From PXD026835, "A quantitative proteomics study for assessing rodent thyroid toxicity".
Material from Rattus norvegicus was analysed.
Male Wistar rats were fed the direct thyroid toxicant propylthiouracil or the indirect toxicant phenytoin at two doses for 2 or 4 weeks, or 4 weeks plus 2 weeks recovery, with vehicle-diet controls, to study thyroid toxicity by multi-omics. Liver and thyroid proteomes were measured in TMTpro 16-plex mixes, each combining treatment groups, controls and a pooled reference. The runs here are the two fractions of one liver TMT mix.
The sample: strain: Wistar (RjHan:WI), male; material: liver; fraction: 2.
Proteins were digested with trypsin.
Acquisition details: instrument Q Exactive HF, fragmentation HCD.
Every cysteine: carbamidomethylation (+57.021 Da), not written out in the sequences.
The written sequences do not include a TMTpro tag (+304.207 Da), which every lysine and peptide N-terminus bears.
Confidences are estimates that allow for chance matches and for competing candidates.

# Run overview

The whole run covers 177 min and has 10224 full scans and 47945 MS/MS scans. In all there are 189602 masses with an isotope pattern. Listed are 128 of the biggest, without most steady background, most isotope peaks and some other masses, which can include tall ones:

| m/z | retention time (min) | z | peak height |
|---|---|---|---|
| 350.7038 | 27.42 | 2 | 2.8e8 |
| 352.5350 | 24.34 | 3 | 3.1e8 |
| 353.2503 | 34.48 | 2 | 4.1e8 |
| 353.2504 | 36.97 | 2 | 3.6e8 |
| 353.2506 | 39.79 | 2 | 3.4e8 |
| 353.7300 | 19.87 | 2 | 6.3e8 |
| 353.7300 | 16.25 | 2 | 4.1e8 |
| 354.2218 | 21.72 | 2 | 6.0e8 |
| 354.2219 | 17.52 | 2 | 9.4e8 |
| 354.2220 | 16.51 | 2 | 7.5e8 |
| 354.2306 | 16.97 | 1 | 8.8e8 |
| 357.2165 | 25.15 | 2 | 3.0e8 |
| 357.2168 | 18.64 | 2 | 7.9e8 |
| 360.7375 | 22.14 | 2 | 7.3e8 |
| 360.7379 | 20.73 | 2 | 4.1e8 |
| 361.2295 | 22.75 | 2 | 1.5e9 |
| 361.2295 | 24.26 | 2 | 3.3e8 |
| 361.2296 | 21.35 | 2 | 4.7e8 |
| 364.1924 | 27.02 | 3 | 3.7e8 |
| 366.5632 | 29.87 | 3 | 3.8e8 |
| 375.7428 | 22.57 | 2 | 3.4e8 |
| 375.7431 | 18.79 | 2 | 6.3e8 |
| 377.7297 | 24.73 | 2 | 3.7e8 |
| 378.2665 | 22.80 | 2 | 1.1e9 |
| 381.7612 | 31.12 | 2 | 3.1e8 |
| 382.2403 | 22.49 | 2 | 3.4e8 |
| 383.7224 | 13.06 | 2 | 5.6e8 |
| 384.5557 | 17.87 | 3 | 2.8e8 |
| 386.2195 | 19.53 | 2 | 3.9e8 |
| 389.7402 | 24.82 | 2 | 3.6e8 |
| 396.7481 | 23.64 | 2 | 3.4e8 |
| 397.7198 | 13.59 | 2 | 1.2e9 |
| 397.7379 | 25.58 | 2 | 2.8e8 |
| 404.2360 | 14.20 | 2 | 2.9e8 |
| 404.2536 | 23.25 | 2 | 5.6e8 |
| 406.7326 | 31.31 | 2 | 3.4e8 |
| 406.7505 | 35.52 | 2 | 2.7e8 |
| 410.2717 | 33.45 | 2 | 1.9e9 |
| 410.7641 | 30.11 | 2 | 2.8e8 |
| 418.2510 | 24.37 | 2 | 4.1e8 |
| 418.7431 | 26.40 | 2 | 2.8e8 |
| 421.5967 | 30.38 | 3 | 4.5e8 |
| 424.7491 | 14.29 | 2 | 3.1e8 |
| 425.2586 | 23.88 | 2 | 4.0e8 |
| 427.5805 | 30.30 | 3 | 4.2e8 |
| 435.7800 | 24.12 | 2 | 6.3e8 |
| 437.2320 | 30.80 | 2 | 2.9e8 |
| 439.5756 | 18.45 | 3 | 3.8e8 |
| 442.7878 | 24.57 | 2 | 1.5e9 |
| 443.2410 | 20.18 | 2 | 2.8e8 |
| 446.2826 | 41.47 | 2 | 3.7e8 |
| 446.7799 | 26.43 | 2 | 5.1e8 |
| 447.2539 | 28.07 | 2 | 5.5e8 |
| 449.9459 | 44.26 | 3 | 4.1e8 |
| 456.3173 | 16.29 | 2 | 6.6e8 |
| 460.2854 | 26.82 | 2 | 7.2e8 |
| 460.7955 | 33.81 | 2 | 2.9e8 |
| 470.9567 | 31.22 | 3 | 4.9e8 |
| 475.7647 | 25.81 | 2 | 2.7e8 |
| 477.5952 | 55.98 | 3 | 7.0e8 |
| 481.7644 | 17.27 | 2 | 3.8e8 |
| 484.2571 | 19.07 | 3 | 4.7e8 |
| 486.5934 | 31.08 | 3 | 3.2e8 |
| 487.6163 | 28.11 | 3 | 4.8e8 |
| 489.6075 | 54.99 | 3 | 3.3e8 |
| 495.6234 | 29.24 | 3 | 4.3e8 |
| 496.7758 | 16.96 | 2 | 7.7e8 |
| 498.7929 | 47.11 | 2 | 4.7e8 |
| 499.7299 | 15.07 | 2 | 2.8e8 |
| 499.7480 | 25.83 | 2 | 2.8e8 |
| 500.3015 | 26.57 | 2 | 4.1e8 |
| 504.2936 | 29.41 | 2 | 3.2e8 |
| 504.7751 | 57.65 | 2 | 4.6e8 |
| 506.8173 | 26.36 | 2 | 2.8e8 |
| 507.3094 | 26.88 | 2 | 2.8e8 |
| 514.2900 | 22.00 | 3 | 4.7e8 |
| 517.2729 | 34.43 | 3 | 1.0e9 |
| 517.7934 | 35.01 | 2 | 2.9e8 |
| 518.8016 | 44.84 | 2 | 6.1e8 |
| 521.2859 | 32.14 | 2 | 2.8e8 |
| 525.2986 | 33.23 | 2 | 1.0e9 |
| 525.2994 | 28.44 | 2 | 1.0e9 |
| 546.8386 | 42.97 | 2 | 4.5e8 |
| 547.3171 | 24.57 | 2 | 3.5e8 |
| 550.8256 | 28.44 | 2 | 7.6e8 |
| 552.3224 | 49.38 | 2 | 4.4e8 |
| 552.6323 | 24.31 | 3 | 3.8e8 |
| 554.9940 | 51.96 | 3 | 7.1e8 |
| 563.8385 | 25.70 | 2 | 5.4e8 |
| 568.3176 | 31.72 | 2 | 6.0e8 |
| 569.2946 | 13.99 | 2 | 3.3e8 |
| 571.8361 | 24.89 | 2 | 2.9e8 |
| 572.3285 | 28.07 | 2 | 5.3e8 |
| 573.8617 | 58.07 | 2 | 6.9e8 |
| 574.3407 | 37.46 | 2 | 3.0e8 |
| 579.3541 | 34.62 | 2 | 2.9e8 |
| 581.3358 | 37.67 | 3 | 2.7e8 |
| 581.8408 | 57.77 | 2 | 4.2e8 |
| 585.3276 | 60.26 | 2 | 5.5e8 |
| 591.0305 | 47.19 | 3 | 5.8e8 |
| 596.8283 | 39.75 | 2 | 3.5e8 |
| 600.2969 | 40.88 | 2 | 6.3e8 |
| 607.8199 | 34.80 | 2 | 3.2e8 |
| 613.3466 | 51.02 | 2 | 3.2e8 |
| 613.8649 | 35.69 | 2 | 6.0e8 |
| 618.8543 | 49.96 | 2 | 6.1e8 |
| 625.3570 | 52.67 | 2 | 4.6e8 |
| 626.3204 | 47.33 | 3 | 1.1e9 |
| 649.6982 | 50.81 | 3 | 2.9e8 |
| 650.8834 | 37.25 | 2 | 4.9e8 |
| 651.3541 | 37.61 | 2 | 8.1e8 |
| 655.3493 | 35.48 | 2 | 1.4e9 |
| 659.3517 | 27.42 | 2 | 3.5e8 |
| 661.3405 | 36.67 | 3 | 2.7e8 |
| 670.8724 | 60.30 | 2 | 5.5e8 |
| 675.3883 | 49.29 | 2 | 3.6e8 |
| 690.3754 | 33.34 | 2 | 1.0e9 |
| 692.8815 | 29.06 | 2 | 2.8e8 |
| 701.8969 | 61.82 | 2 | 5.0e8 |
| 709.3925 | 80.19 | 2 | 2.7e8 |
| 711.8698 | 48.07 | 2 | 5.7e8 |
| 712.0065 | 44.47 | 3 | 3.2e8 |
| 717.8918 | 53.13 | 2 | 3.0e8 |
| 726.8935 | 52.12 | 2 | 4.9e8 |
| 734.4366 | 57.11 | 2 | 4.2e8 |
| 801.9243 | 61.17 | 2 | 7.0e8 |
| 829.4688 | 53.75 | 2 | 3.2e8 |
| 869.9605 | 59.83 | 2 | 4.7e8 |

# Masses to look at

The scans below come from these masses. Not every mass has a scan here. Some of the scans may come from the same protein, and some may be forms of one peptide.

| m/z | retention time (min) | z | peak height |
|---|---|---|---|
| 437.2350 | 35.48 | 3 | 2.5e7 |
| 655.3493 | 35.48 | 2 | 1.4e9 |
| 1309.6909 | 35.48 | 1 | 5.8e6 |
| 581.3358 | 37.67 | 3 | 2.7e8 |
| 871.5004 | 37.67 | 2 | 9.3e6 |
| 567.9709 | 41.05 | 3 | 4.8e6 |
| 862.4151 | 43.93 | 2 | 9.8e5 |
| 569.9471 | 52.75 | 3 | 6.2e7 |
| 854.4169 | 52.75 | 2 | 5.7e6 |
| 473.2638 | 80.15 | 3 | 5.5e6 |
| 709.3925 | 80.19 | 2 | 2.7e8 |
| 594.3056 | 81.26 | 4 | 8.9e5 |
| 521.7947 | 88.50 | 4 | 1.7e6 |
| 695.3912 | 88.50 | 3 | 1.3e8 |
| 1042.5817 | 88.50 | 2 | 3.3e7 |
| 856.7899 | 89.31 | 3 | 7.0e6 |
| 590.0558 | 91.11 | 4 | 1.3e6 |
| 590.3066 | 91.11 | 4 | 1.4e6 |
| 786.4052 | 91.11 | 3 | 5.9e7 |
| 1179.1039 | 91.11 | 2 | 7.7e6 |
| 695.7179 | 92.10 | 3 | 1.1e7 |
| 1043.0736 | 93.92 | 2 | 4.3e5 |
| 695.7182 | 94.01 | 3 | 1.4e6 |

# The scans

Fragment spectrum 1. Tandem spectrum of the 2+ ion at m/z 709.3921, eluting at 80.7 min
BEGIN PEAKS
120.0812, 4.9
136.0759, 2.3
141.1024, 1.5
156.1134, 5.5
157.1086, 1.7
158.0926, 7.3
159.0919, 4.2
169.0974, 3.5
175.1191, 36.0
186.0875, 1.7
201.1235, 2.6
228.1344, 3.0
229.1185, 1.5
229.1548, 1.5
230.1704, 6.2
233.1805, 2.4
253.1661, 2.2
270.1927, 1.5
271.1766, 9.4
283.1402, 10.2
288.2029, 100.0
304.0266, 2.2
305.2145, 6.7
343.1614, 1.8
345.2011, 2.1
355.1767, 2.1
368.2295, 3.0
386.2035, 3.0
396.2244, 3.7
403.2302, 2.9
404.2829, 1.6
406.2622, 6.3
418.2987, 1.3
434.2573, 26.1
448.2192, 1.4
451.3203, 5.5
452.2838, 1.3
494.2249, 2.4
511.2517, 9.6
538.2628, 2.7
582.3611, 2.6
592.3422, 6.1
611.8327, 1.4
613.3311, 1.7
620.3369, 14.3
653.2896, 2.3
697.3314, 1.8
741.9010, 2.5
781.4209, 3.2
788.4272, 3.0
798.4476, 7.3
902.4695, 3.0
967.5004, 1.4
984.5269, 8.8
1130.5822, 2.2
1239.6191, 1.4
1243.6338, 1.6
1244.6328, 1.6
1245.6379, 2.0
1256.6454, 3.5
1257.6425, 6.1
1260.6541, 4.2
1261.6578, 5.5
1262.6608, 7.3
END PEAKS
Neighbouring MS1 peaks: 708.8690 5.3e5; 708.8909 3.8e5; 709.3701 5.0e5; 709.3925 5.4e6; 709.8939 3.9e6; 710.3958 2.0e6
What each peak is:
175.1191: y1 +R
288.2029: y2 +L
403.2302: y3 +D
798.4476: y7
984.5269: y8 +W
434.2573: b1 +E
620.3369: b2 +W
788.4272: b4 +PA
902.4695: b5 +N
1130.5822: b7 +LD
157.1086: y1-H2O
158.0926: y1-NH3
270.1927: y2-H2O
271.1766: y2-NH3
386.2035: y3-NH3
613.3311: y5-NH3
781.4209: y7-NH3
967.5004: y8-NH3
406.2622: a1
592.3422: a2
141.1024: int. PA-CO
169.0974: int. PA
186.0875: int. AN
201.1235: int. LD-CO
228.1344: int. NL
229.1185: int. LD
283.1402: int. PAN
343.1614: int. NLD
355.1767: int. WPA
396.2244: int. PANL
511.2517: int. PANLD
159.0919: immonium W
305.2145: tag ion
Hits:
* EWPANLDLR: firm, 99%
From: Carbamoyl-phosphate synthase [ammonia], mitochondrial (Cps1, P07756)

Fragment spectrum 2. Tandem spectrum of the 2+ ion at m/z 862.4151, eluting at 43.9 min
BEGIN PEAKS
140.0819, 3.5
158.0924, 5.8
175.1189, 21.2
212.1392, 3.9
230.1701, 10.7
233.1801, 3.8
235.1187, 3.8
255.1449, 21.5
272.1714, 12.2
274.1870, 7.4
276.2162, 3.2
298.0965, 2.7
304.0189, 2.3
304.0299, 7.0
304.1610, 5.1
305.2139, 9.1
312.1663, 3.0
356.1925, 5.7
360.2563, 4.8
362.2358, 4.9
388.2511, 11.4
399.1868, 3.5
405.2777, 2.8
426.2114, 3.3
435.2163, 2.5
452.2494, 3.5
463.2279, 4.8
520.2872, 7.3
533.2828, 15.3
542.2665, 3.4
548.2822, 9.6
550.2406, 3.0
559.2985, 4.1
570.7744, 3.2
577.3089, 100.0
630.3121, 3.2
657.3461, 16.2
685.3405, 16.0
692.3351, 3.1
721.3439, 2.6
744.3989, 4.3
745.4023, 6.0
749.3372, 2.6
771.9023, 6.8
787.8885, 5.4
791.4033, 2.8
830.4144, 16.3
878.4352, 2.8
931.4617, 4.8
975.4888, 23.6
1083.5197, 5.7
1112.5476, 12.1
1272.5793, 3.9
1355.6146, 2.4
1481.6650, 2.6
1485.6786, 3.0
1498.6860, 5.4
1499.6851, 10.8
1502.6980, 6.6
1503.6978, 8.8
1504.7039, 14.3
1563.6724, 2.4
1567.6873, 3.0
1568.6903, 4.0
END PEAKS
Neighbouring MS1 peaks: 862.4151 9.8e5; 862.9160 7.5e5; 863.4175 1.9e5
What each peak is:
175.1189: y1 +R
272.1714: y2 +P
520.2872: y4 +FT
577.3089: y5 +G
692.3351: y6 +D
791.4033: y7 +V
878.4352: y8 +S
975.4888: y9 +P
1112.5476: y10 +H
1272.5793: y11 +C
452.2494: b1 +M(ox)
749.3372: b3 +CH
158.0924: y1-NH3
255.1449: y2-NH3
356.1925: y3-NH3
559.2985: y5-H2O
548.2822: b2-CH4SO
685.3405: b3-CH4SO
1083.5197: b7-CH4SO
721.3439: a3
830.4144: parent-CH4SO++
235.1187: int. HP
298.0965: int. CH
399.1868: int. PSVD
305.2139: tag ion
Hits:
* M(ox)CHPSVDGFTPR: firm, 99%
From: Carbamoyl-phosphate synthase [ammonia], mitochondrial (Cps1, P07756)

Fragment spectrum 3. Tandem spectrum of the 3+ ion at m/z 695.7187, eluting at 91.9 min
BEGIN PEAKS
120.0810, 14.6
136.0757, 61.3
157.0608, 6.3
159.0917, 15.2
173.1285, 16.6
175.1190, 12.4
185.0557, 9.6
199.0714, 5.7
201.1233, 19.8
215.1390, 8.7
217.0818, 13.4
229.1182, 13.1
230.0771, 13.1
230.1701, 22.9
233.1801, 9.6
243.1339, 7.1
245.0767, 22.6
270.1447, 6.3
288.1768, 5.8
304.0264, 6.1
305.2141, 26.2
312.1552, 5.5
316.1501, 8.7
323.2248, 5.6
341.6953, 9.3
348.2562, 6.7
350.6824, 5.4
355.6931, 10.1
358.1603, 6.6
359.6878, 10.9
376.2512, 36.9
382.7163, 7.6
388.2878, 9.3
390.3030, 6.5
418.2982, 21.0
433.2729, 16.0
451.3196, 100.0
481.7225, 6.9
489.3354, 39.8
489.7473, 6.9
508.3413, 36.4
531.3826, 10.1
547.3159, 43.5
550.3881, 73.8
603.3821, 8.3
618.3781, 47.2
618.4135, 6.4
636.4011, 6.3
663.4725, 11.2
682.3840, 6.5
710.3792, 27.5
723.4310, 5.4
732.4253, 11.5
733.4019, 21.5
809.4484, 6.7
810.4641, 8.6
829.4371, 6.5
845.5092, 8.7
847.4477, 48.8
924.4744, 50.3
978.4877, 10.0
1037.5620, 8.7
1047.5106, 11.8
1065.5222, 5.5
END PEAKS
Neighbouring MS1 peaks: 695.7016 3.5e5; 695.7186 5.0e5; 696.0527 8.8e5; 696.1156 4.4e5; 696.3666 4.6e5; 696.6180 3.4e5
What each peak is:
451.3196: y1 +K
550.3881: y2 +V
663.4725: y3 +I
376.2512: b1 +A
489.3354: b2 +L
618.3781: b3 +E
733.4019: b4 +N(deam)
847.4477: b5 +N
978.4877: b6 +M
1065.5222: b7 +S
829.4371: b5-H2O
1047.5106: b7-H2O
348.2562: a1
316.1501: int. SLD
358.1603: int. LEN(deam)
305.2141: tag ion
Hits:
* ALEN(deam)NMSLDEIVK: fair, 75%
* ALENN(deam)MSLDEIVK: speculative, 25%
Same sequence; the site is what is uncertain.
From: Carbamoyl-phosphate synthase [ammonia], mitochondrial (Cps1, P07756)

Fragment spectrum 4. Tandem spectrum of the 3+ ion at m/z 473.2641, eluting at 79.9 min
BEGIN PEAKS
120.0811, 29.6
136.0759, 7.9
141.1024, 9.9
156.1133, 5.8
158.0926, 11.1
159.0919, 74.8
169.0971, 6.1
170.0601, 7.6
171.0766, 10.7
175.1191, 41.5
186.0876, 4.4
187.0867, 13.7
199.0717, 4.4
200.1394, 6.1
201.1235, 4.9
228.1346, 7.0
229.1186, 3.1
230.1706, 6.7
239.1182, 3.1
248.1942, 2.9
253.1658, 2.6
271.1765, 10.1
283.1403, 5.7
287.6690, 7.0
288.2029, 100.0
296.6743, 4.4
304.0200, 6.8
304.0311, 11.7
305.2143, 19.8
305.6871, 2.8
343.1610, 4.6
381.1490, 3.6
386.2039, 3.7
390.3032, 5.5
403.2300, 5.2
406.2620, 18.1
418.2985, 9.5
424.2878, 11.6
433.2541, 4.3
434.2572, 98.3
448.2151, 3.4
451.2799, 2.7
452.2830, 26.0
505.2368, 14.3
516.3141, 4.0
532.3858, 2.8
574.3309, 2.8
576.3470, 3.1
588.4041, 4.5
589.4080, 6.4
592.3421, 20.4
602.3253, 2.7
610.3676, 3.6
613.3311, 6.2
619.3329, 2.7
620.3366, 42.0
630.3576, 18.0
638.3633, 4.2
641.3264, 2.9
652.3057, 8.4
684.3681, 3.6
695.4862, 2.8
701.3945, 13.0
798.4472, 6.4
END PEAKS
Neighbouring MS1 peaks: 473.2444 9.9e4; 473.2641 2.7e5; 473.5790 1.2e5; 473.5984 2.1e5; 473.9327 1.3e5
The same neutral mass as scan 1, in a different charge state. Shared peaks include scan 1's b1, b2, y1, y2, y3 and y7.
What each peak is:
175.1191: y1 +R
288.2029: y2 +L
403.2300: y3 +D
516.3141: y4 +L
630.3576: y5 +N
701.3945: y6 +A
798.4472: y7 +P
434.2572: b1 +E
620.3366: b2 +W
158.0926: y1-NH3
271.1765: y2-NH3
386.2039: y3-NH3
613.3311: y5-NH3
684.3681: y6-NH3
602.3253: b2-H2O
406.2620: a1
592.3421: a2
141.1024: int. PA-CO
169.0971: int. PA
186.0876: int. AN
200.1394: int. NL-CO
201.1235: int. LD-CO
228.1346: int. NL
229.1186: int. LD
283.1403: int. PAN
343.1610: int. NLD
159.0919: immonium W
305.2143: tag ion
Hits:
* EWPANLDLR: firm, 99%
From: Carbamoyl-phosphate synthase [ammonia], mitochondrial (Cps1, P07756)

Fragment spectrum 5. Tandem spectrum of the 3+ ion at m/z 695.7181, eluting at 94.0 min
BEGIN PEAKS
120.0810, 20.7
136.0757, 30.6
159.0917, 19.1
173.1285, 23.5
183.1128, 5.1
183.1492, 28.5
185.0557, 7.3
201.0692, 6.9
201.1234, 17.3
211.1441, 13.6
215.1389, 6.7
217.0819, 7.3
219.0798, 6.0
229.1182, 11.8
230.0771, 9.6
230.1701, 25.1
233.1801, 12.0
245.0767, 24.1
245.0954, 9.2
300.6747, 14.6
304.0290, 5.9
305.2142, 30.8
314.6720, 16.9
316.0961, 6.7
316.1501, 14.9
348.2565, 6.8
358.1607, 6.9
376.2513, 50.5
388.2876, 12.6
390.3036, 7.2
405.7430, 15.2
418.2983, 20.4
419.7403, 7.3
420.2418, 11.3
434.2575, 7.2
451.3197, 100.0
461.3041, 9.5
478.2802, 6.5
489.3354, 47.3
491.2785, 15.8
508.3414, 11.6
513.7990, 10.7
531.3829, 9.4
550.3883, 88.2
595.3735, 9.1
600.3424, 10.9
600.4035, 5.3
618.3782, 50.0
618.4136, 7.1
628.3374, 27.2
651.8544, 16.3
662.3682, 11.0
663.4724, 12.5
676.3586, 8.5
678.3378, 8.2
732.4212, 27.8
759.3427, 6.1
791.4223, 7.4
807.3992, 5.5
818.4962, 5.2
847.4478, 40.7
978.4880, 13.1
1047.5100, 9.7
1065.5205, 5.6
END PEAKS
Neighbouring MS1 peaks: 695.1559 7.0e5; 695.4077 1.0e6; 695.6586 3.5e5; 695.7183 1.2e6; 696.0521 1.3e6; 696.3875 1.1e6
What each peak is:
451.3197: y1 +K
550.3883: y2 +V
663.4724: y3 +I
376.2513: b1 +A
489.3354: b2 +L
618.3782: b3 +E
732.4212: b4 +N
847.4478: b5 +N(deam)
978.4880: b6 +M
1065.5205: b7 +S
1047.5100: b7-H2O
348.2565: a1
173.1285: int. SL-CO
183.1128: int. SL-H2O
201.0692: int. MS-H2O
201.1234: int. SL
217.0819: int. DE-CO
219.0798: int. MS
229.1182: int. LD
230.0771: int. NN(deam)
245.0767: int. DE
316.1501: int. SLD
358.1607: int. LDE
305.2142: tag ion
Hits:
* ALENN(deam)MSLDEIVK: firm, 98%
From: Carbamoyl-phosphate synthase [ammonia], mitochondrial (Cps1, P07756)

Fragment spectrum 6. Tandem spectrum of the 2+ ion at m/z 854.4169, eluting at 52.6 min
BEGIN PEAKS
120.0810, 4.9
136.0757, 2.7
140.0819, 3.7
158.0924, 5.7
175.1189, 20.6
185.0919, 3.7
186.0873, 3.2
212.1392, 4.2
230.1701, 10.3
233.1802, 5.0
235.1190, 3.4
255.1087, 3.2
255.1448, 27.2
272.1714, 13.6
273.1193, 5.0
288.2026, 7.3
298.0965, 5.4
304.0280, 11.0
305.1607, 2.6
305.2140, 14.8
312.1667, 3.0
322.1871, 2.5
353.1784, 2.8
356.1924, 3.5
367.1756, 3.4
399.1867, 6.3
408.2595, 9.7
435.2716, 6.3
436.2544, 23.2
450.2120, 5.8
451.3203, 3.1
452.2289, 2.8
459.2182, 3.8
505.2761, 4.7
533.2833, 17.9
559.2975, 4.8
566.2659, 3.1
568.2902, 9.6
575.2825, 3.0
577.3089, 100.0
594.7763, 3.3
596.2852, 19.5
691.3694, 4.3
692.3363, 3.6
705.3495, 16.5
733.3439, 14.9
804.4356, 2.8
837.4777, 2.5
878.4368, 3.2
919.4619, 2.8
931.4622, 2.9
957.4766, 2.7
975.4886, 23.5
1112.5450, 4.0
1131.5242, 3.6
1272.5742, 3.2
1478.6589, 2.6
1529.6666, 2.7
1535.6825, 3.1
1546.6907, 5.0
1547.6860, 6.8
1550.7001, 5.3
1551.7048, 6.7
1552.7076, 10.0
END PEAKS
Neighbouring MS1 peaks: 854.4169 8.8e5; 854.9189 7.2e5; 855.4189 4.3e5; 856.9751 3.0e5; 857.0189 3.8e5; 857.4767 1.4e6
Relative to scan 2, this peptide measures about 16.00 Da lighter. Recurring here: scan 2's y1, y2, y5, y6, y8, y9, y10 and y11. Shifted by that mass: scan 2's b1 to 436.2544, b3 to 733.3439.
What each peak is:
175.1189: y1 +R
272.1714: y2 +P
577.3089: y5 +GFT
692.3363: y6 +D
878.4368: y8 +SV
975.4886: y9 +P
1112.5450: y10 +H
1272.5742: y11 +C
436.2544: b1 +M
596.2852: b2 +C
733.3439: b3 +H
1131.5242: b7
566.2659: b7++
594.7763: b8++ +G
158.0924: y1-NH3
255.1448: y2-NH3
356.1924: y3-NH3
559.2975: y5-H2O
957.4766: y9-H2O
408.2595: a1
568.2902: a2
705.3495: a3
185.0919: int. PS
235.1190: int. HP
298.0965: int. CH
399.1867: int. PSVD
120.0810: immonium F
305.2140: tag ion
Hits:
* MCHPSVDGFTPR: firm, 99%
From: Carbamoyl-phosphate synthase [ammonia], mitochondrial (Cps1, P07756)

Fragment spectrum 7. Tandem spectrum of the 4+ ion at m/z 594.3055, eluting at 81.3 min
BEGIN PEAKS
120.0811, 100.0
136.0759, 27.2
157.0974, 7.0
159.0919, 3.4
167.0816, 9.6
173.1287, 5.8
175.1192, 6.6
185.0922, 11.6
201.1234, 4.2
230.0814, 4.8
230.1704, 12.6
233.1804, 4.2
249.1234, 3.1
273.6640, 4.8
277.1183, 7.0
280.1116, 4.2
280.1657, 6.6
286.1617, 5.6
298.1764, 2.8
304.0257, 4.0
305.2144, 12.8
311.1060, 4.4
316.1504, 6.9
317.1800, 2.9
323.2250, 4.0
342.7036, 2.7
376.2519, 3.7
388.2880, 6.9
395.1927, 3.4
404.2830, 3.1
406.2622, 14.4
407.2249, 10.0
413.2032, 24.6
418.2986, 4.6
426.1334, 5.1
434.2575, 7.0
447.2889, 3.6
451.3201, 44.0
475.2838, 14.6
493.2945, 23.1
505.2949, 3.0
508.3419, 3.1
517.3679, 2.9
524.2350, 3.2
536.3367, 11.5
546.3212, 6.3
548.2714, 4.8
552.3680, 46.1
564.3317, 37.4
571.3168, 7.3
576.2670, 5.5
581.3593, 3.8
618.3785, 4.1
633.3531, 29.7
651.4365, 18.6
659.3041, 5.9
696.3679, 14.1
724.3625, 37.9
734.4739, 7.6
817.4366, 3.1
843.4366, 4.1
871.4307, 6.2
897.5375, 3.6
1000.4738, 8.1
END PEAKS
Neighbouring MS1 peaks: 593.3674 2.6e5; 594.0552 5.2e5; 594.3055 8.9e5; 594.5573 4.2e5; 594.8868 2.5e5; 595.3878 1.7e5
What each peak is:
451.3201: y1 +K
552.3680: y2 +T
651.4365: y3 +V
406.2622: b1 +T
493.2945: b2 +S
564.3317: b3 +A
724.3625: b4 +C
871.4307: b5 +F
1000.4738: b6 +E
734.4739: y4-CH4SO
897.5375: y5-CH4SO
475.2838: b2-H2O
546.3212: b3-H2O
536.3367: a3
696.3679: a4
843.4366: a5
157.0974: int. PS-CO
167.0816: int. PS-H2O
173.1287: int. SL-CO
185.0922: int. PS
201.1234: int. SL
249.1234: int. FE-CO
277.1183: int. FE
280.1657: int. PSL-H2O
298.1764: int. PSL
311.1060: int. YM(ox)
316.1504: int. SLD
413.2032: int. PSLD
426.1334: int. DYM(ox)
576.2670: int. PSLDY
120.0811: immonium F
136.0759: immonium Y
305.2144: tag ion
Hits:
* TSACFEPSLDYM(ox)VTK isolated at M+1: firm, 99%
From: Carbamoyl-phosphate synthase [ammonia], mitochondrial (Cps1, P07756)

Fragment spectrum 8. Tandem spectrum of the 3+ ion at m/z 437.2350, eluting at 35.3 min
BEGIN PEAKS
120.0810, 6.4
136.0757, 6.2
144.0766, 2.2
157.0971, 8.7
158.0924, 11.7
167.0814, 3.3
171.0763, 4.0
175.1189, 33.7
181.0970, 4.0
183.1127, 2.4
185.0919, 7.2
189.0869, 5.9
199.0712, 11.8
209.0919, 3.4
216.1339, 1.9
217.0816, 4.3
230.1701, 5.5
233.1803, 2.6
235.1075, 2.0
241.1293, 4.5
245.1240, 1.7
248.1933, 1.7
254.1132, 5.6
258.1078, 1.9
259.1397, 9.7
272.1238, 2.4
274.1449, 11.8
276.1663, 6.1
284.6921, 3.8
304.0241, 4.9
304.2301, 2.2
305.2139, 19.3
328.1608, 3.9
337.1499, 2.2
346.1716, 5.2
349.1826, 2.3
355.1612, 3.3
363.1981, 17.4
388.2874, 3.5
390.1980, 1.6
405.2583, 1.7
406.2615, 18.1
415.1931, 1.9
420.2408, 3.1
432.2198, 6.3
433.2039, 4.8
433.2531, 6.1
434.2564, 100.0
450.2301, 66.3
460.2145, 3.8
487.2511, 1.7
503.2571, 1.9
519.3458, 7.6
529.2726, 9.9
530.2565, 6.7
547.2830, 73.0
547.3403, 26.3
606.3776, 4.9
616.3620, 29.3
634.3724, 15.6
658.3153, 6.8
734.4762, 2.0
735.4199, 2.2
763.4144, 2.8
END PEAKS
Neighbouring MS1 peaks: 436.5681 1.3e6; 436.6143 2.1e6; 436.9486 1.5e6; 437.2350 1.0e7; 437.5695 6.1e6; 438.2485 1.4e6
What each peak is:
175.1189: y1 +R
276.1663: y2 +T
363.1981: y3 +S
450.2301: y4 +S
547.2830: y5 +P
274.1449: y5++
434.2564: b1 +E
547.3403: b2 +L
634.3724: b3 +S
763.4144: b4 +E
158.0924: y1-NH3
259.1397: y2-NH3
346.1716: y3-NH3
432.2198: y4-H2O
433.2039: y4-NH3
529.2726: y5-H2O
530.2565: y5-NH3
658.3153: y6-H2O
616.3620: b3-H2O
406.2615: a1
519.3458: a2
606.3776: a3
735.4199: a4
157.0971: int. PS-CO
167.0814: int. PS-H2O
171.0763: int. ST-H2O
185.0919: int. PS
189.0869: int. ST
199.0712: int. SE-H2O
217.0816: int. SE
254.1132: int. PSS-H2O
272.1238: int. PSS
305.2139: tag ion
Hits:
* ELSEPSSTR: firm, 99%
From: Carbamoyl-phosphate synthase [ammonia], mitochondrial (Cps1, P07756)

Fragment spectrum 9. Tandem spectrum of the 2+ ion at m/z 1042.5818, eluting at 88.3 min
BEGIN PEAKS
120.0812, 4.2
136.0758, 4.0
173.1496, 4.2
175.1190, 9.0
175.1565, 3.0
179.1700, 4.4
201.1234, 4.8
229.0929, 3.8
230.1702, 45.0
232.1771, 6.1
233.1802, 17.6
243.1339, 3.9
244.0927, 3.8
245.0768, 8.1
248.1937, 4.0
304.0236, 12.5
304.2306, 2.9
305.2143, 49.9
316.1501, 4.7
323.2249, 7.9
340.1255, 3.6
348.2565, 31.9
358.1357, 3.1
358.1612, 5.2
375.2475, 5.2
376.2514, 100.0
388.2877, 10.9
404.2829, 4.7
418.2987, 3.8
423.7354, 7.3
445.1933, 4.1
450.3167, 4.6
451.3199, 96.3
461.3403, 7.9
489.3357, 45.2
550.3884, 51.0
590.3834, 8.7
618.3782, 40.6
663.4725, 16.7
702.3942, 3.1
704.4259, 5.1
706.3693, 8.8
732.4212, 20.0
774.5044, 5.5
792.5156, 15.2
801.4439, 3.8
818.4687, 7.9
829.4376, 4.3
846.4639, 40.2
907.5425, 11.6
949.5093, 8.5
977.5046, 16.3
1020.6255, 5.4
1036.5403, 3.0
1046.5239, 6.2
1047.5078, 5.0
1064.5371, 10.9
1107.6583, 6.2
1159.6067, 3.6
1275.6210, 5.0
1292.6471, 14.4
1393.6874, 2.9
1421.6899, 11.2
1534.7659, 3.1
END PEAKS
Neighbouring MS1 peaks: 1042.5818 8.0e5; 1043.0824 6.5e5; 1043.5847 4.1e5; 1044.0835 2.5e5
Relative to scan 5, this peptide measures about 0.98 Da lighter. Shared peaks include that scan's b1, b2, b3, b4, y1, y2 and y3. Shifted by that mass: scan 5's b5 to 846.4639, b6 to 977.5046, b7 to 1064.5371.
What each peak is:
451.3199: y1 +K
550.3884: y2 +V
663.4725: y3 +I
792.5156: y4 +E
907.5425: y5 +D
1020.6255: y6 +L
1107.6583: y7 +S
376.2514: b1 +A
489.3357: b2 +L
618.3782: b3 +E
732.4212: b4 +N
846.4639: b5 +N
977.5046: b6 +M
1064.5371: b7 +S
1292.6471: b9 +LD
1421.6899: b10 +E
1534.7659: b11 +I
774.5044: y4-H2O
829.4376: b5-NH3
1046.5239: b7-H2O
1047.5078: b7-NH3
1159.6067: b8-H2O
1275.6210: b9-NH3
348.2565: a1
461.3403: a2
590.3834: a3
704.4259: a4
818.4687: a5
949.5093: a6
1036.5403: a7
1393.6874: a10
201.1234: int. SL
229.0929: int. NN
243.1339: int. LE
244.0927: int. EN
245.0768: int. DE
316.1501: int. SLD
340.1255: int. ENN-H2O
358.1357: int. ENN
358.1612: int. LDE
445.1933: int. SLDE
305.2143: tag ion
Hits:
* ALENNMSLDEIVK: firm, 99%
From: Carbamoyl-phosphate synthase [ammonia], mitochondrial (Cps1, P07756)

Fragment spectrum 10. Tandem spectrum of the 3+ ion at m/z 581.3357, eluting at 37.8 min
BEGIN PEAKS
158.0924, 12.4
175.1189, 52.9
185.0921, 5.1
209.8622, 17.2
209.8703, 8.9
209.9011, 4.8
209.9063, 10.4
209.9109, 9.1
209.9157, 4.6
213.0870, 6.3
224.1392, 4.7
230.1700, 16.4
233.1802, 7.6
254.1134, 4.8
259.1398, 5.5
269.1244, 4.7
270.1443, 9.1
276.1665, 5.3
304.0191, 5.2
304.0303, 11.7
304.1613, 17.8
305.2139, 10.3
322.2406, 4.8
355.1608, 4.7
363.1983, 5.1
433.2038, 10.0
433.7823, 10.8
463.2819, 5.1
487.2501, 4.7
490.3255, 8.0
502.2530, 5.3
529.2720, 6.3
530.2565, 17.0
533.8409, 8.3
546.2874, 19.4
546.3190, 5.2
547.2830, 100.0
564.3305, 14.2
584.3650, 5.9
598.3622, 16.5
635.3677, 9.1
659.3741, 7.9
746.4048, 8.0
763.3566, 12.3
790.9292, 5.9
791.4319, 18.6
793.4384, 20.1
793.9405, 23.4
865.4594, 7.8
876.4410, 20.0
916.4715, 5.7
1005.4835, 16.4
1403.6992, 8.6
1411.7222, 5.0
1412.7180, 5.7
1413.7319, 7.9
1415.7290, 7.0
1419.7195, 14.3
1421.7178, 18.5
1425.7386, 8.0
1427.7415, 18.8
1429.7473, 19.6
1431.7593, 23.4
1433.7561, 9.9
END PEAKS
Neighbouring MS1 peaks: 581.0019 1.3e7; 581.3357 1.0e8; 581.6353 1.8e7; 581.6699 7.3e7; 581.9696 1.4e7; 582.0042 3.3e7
Against scan 8, this peptide measures about 432.30 Da heavier. Recurring here: that scan's y1, y2, y3 and y5.
What each peak is:
175.1189: y1 +R
276.1665: y2 +T
363.1983: y3 +S
547.2830: y5 +PS
763.3566: y7 +SE
876.4410: y8 +L
1005.4835: y9 +E
433.7823: b2++ +KE
490.3255: b3++ +L
533.8409: b4++ +S
598.3622: b5++ +E
158.0924: y1-NH3
259.1398: y2-NH3
433.2038: y4-NH3
529.2720: y5-H2O
530.2565: y5-NH3
305.2139: tag ion
Hits:
* KELSEPSSTR: firm, 99%
From: Carbamoyl-phosphate synthase [ammonia], mitochondrial (Cps1, P07756)

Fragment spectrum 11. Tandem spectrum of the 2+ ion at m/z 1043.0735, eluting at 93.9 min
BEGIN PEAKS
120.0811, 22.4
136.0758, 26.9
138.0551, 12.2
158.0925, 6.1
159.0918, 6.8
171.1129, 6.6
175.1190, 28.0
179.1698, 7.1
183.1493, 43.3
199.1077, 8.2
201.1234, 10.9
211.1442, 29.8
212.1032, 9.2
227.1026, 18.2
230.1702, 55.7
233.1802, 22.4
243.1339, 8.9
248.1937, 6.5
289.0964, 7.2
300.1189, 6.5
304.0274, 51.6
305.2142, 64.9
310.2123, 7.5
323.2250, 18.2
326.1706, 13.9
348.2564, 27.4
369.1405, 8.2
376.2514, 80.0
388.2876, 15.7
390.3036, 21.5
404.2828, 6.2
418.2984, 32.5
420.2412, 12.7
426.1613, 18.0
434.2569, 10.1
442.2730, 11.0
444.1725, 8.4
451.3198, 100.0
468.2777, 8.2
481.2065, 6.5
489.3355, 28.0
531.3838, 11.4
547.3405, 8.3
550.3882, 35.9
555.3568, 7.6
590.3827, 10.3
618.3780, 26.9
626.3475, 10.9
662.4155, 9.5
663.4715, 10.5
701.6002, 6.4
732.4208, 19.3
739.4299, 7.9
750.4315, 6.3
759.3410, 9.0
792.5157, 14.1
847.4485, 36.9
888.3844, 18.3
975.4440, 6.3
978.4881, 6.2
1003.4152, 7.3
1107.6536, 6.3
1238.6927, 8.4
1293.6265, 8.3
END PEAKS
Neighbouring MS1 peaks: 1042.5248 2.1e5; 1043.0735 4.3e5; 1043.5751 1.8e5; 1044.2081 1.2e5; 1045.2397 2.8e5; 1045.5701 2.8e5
Same neutral mass as scan 5, at another charge and at about the same time. Shared peaks include that scan's b2, b3, b4, b5, b6, y1, y2 and y3.
What each peak is:
451.3198: y1 +K
550.3882: y2 +V
663.4715: y3 +I
792.5157: y4 +E
1107.6536: y7 +SLD
1238.6927: y8 +M
376.2514: b1 +A
489.3355: b2 +L
618.3780: b3 +E
732.4208: b4 +N
847.4485: b5 +N(deam)
978.4881: b6 +M
1293.6265: b9 +SLD
348.2564: a1
590.3827: a3
305.2142: tag ion
Hits:
* ALENN(deam)MSLDEIVK: firm, 99%
From: Carbamoyl-phosphate synthase [ammonia], mitochondrial (Cps1, P07756)

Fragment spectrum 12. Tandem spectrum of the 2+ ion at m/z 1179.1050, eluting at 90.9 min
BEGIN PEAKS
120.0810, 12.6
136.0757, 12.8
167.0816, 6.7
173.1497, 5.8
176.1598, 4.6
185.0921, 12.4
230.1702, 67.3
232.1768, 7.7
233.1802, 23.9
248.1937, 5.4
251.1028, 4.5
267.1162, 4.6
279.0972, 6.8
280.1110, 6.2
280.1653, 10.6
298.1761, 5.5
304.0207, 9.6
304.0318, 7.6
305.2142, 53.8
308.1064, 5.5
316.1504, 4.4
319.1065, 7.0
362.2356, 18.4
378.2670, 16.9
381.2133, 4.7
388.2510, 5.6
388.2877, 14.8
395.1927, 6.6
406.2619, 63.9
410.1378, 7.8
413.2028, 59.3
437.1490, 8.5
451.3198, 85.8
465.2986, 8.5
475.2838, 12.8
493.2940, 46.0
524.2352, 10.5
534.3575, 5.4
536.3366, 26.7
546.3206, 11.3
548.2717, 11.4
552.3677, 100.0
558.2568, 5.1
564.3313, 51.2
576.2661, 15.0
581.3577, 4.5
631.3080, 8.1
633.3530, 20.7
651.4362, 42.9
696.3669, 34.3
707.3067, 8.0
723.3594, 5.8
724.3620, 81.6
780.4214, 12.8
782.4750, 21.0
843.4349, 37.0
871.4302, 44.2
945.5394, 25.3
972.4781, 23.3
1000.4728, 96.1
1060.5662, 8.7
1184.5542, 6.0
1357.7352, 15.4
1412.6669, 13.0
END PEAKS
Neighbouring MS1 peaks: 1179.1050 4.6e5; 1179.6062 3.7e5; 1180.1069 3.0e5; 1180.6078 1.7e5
What each peak is:
451.3198: y1 +K
552.3677: y2 +T
651.4362: y3 +V
782.4750: y4 +M
945.5394: y5 +Y
1060.5662: y6 +D
1357.7352: y9 +PSL
406.2619: b1 +T
493.2940: b2 +S
564.3313: b3 +A
724.3620: b4 +C
871.4302: b5 +F
1000.4728: b6 +E
1184.5542: b8 +PS
1412.6669: b10 +LD
534.3575: y2-H2O
475.2838: b2-H2O
546.3206: b3-H2O
378.2670: a1
465.2986: a2
536.3366: a3
696.3669: a4
843.4349: a5
972.4781: a6
167.0816: int. PS-H2O
185.0921: int. PS
251.1028: int. DY-CO
279.0972: int. DY
280.1110: int. CF-CO
280.1653: int. PSL-H2O
298.1761: int. PSL
308.1064: int. CF
316.1504: int. SLD
319.1065: int. SAC
410.1378: int. DYM
413.2028: int. PSLD
437.1490: int. CFE
576.2661: int. PSLDY
707.3067: int. PSLDYM
120.0810: immonium F
136.0757: immonium Y
305.2142: tag ion
Hits:
* TSACFEPSLDYMVTK: firm, 99%
From: Carbamoyl-phosphate synthase [ammonia], mitochondrial (Cps1, P07756)

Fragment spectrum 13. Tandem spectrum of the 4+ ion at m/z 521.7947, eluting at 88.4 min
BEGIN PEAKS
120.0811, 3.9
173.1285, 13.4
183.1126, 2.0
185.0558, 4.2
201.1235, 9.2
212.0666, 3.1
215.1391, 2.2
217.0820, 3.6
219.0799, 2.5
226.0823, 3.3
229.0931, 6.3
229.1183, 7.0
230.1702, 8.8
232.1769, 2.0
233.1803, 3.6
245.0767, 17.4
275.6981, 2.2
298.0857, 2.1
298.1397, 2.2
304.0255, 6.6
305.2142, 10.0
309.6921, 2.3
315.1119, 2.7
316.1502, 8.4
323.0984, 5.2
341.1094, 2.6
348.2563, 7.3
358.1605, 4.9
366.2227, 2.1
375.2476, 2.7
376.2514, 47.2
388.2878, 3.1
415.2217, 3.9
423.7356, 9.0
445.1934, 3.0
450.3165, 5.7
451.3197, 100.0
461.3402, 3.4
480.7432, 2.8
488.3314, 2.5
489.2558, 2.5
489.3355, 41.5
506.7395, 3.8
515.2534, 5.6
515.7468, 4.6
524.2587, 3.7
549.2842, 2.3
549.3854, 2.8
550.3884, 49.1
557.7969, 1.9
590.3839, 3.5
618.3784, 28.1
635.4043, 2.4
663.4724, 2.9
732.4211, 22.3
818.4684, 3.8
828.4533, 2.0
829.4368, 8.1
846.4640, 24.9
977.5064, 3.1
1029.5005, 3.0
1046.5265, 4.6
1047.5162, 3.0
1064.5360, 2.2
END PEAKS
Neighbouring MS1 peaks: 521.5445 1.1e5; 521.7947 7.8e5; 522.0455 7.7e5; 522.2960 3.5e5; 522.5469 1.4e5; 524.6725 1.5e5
Same neutral mass as scan 9, at another charge and at about the same time. The peaks in common include scan 9's b3, b4, b5, b6, b7, y1, y2 and y3.
What each peak is:
451.3197: y1 +K
550.3884: y2 +V
275.6981: y2++
663.4724: y3 +I
376.2514: b1 +A
489.3355: b2 +L
618.3784: b3 +E
732.4211: b4 +N
846.4640: b5 +N
977.5064: b6 +M
1064.5360: b7 +S
828.4533: b5-H2O
829.4368: b5-NH3
1046.5265: b7-H2O
1047.5162: b7-NH3
348.2563: a1
461.3402: a2
590.3839: a3
818.4684: a5
173.1285: int. SL-CO
183.1126: int. SL-H2O
201.1235: int. SL
217.0820: int. DE-CO
219.0799: int. MS
229.0931: int. NN
229.1183: int. LD
245.0767: int. DE
298.1397: int. SLD-H2O
316.1502: int. SLD
358.1605: int. LDE
445.1934: int. SLDE
305.2142: tag ion
Hits:
* ALENNMSLDEIVK: firm, 99%
From: Carbamoyl-phosphate synthase [ammonia], mitochondrial (Cps1, P07756)

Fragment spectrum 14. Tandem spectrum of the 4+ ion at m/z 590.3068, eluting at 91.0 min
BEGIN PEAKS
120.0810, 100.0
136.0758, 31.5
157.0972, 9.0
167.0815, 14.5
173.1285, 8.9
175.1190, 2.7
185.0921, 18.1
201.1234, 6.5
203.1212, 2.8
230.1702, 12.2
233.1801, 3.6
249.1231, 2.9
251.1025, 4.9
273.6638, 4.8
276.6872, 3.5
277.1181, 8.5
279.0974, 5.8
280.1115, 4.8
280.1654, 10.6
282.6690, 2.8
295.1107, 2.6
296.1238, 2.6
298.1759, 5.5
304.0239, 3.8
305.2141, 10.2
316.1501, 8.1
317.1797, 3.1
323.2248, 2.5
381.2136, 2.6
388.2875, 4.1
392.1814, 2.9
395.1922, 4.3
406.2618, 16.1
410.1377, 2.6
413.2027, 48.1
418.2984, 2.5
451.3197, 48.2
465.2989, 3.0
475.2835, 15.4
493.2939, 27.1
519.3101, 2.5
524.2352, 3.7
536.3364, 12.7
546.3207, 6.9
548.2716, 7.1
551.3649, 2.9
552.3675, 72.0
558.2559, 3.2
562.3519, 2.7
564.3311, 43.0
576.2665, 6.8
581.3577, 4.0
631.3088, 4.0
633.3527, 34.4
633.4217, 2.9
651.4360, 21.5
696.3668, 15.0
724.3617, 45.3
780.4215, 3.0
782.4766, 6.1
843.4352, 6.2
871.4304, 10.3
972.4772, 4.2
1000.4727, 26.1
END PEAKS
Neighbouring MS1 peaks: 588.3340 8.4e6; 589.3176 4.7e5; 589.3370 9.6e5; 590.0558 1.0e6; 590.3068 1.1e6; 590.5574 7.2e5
What each peak is:
451.3197: y1 +K
552.3675: y2 +T
276.6872: y2++
651.4360: y3 +V
782.4766: y4 +M
406.2618: b1 +T
493.2939: b2 +S
564.3311: b3 +A
724.3617: b4 +C
871.4304: b5 +F
1000.4727: b6 +E
633.4217: y3-H2O
475.2835: b2-H2O
546.3207: b3-H2O
465.2989: a2
536.3364: a3
696.3668: a4
843.4352: a5
972.4772: a6
157.0972: int. PS-CO
167.0815: int. PS-H2O
173.1285: int. SL-CO
185.0921: int. PS
201.1234: int. SL
249.1231: int. FE-CO
251.1025: int. DY-CO
277.1181: int. FE
279.0974: int. DY
280.1654: int. PSL-H2O
295.1107: int. YM
298.1759: int. PSL
316.1501: int. SLD
392.1814: int. LDY
410.1377: int. DYM
413.2027: int. PSLD
576.2665: int. PSLDY
120.0810: immonium F
136.0758: immonium Y
305.2141: tag ion
Hits:
* TSACFEPSLDYMVTK isolated at M+1: firm, 99%
From: Carbamoyl-phosphate synthase [ammonia], mitochondrial (Cps1, P07756)

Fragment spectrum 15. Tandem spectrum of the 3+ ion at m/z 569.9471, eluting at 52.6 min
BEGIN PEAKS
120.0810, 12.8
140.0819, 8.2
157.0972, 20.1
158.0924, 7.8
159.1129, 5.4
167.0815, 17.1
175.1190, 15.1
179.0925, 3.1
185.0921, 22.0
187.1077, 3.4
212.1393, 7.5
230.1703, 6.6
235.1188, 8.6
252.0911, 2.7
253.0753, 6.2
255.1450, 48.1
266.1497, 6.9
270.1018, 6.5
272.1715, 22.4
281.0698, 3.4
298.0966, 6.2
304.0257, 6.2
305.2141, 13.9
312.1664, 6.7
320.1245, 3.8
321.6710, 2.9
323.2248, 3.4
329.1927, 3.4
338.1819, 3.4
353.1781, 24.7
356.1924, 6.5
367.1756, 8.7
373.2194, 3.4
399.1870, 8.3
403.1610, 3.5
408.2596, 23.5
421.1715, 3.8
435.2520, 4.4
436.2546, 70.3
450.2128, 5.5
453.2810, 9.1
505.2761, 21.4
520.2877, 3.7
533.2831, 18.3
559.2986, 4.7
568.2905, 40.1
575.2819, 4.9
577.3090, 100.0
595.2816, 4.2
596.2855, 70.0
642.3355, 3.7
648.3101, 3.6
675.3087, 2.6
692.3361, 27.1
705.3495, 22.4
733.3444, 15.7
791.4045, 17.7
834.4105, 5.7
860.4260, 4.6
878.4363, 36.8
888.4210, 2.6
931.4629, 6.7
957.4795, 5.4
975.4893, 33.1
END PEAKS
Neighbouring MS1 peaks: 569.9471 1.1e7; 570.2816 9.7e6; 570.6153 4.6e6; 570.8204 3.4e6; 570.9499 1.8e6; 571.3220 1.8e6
Same neutral mass as scan 6, in a different charge state and at about the same time. Shared peaks include scan 6's b2, b3, y1, y2, y5, y6, y8 and y9.
What each peak is:
175.1190: y1 +R
272.1715: y2 +P
373.2194: y3 +T
520.2877: y4 +F
577.3090: y5 +G
692.3361: y6 +D
791.4045: y7 +V
878.4363: y8 +S
975.4893: y9 +P
436.2546: b1 +M
596.2855: b2 +C
733.3444: b3 +H
367.1756: b3++
158.0924: y1-NH3
255.1450: y2-NH3
356.1924: y3-NH3
559.2986: y5-H2O
675.3087: y6-NH3
860.4260: y8-H2O
957.4795: y9-H2O
450.2128: b5-H2O++
408.2596: a1
568.2905: a2
705.3495: a3
157.0972: int. PS-CO
159.1129: int. SV-CO
167.0815: int. PS-H2O
185.0921: int. PS
187.1077: int. SV
235.1188: int. HP
270.1018: int. CH-CO
298.0966: int. CH
320.1245: int. DGF
399.1870: int. PSVD
421.1715: int. DGFT
120.0810: immonium F
305.2141: tag ion
Hits:
* MCHPSVDGFTPR: firm, 99%
From: Carbamoyl-phosphate synthase [ammonia], mitochondrial (Cps1, P07756)

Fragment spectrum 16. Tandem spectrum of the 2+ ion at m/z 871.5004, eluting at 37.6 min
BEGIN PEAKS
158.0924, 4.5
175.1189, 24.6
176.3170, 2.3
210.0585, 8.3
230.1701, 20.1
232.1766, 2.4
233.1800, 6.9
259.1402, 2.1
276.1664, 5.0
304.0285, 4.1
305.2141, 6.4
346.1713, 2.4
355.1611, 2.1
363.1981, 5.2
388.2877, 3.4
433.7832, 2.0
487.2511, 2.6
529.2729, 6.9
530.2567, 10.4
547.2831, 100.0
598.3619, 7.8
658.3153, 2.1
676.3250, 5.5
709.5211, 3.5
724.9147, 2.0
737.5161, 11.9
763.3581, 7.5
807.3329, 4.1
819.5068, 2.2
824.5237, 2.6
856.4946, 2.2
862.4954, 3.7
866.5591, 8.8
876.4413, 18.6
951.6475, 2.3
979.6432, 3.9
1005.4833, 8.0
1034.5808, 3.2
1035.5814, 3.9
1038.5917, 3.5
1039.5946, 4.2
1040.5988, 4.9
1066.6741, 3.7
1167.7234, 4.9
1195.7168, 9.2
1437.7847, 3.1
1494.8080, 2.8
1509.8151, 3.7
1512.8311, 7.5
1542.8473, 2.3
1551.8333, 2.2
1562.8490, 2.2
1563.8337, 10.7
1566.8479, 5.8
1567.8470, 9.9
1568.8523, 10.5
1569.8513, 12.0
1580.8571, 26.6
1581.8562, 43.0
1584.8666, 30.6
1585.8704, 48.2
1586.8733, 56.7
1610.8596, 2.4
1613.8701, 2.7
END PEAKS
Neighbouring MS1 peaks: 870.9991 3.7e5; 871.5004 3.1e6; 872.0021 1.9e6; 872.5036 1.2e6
Same neutral mass as scan 10, at another charge and at about the same time. Shared peaks include that scan's b5++, y1, y2, y3, y5, y7, y8 and y9.
What each peak is:
175.1189: y1 +R
276.1664: y2 +T
363.1981: y3 +S
547.2831: y5 +PS
676.3250: y6 +E
763.3581: y7 +S
876.4413: y8 +L
1005.4833: y9 +E
737.5161: b1 +K
866.5591: b2 +E
979.6432: b3 +L
1066.6741: b4 +S
1195.7168: b5 +E
598.3619: b5++
158.0924: y1-NH3
259.1402: y2-NH3
346.1713: y3-NH3
529.2729: y5-H2O
530.2567: y5-NH3
658.3153: y6-H2O
724.9147: b8-H2O++
709.5211: a1
951.6475: a3
1167.7234: a5
862.4954: parent-H2O++
305.2141: tag ion
Hits:
* KELSEPSSTR: firm, 99%
From: Carbamoyl-phosphate synthase [ammonia], mitochondrial (Cps1, P07756)

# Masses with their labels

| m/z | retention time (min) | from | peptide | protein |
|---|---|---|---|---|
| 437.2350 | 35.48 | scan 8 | ELSEPSSTR | Cps1 |
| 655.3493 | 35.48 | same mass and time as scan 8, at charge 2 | ELSEPSSTR | Cps1 |
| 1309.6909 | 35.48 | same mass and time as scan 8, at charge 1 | ELSEPSSTR | Cps1 |
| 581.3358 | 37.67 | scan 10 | KELSEPSSTR | Cps1 |
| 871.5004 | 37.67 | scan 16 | KELSEPSSTR | Cps1 |
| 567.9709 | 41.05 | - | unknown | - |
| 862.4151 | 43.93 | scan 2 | M(ox)CHPSVDGFTPR | Cps1 |
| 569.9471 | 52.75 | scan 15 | MCHPSVDGFTPR | Cps1 |
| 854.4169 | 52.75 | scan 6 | MCHPSVDGFTPR | Cps1 |
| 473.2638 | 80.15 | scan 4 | EWPANLDLR | Cps1 |
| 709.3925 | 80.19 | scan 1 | EWPANLDLR | Cps1 |
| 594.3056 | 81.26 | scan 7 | TSACFEPSLDYM(ox)VTK isolated at M+1 | Cps1 |
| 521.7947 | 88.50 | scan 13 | ALENNMSLDEIVK | Cps1 |
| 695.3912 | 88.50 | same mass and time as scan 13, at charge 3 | ALENNMSLDEIVK | Cps1 |
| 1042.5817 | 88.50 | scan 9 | ALENNMSLDEIVK | Cps1 |
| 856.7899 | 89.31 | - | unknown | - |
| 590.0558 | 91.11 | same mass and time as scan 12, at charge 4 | TSACFEPSLDYMVTK | Cps1 |
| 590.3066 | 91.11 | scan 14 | TSACFEPSLDYMVTK isolated at M+1 | Cps1 |
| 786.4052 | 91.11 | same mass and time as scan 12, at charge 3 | TSACFEPSLDYMVTK | Cps1 |
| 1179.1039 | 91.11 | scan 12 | TSACFEPSLDYMVTK | Cps1 |
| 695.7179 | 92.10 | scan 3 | ALEN(deam)NMSLDEIVK (site uncertain) | Cps1 |
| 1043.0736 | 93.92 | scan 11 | ALENN(deam)MSLDEIVK | Cps1 |
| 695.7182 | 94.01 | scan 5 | ALENN(deam)MSLDEIVK | Cps1 |

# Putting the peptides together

- Scans 1, 2, 3, 4, 5, 6, 7, 8, 9, 10, 11, 12, 13, 14, 15 and 16: 6 peptides of Carbamoyl-phosphate synthase [ammonia], mitochondrial (Cps1, P07756). These scans cover residues 758-772, 815-826, 832-850 and 857-869 of its 1500 residues.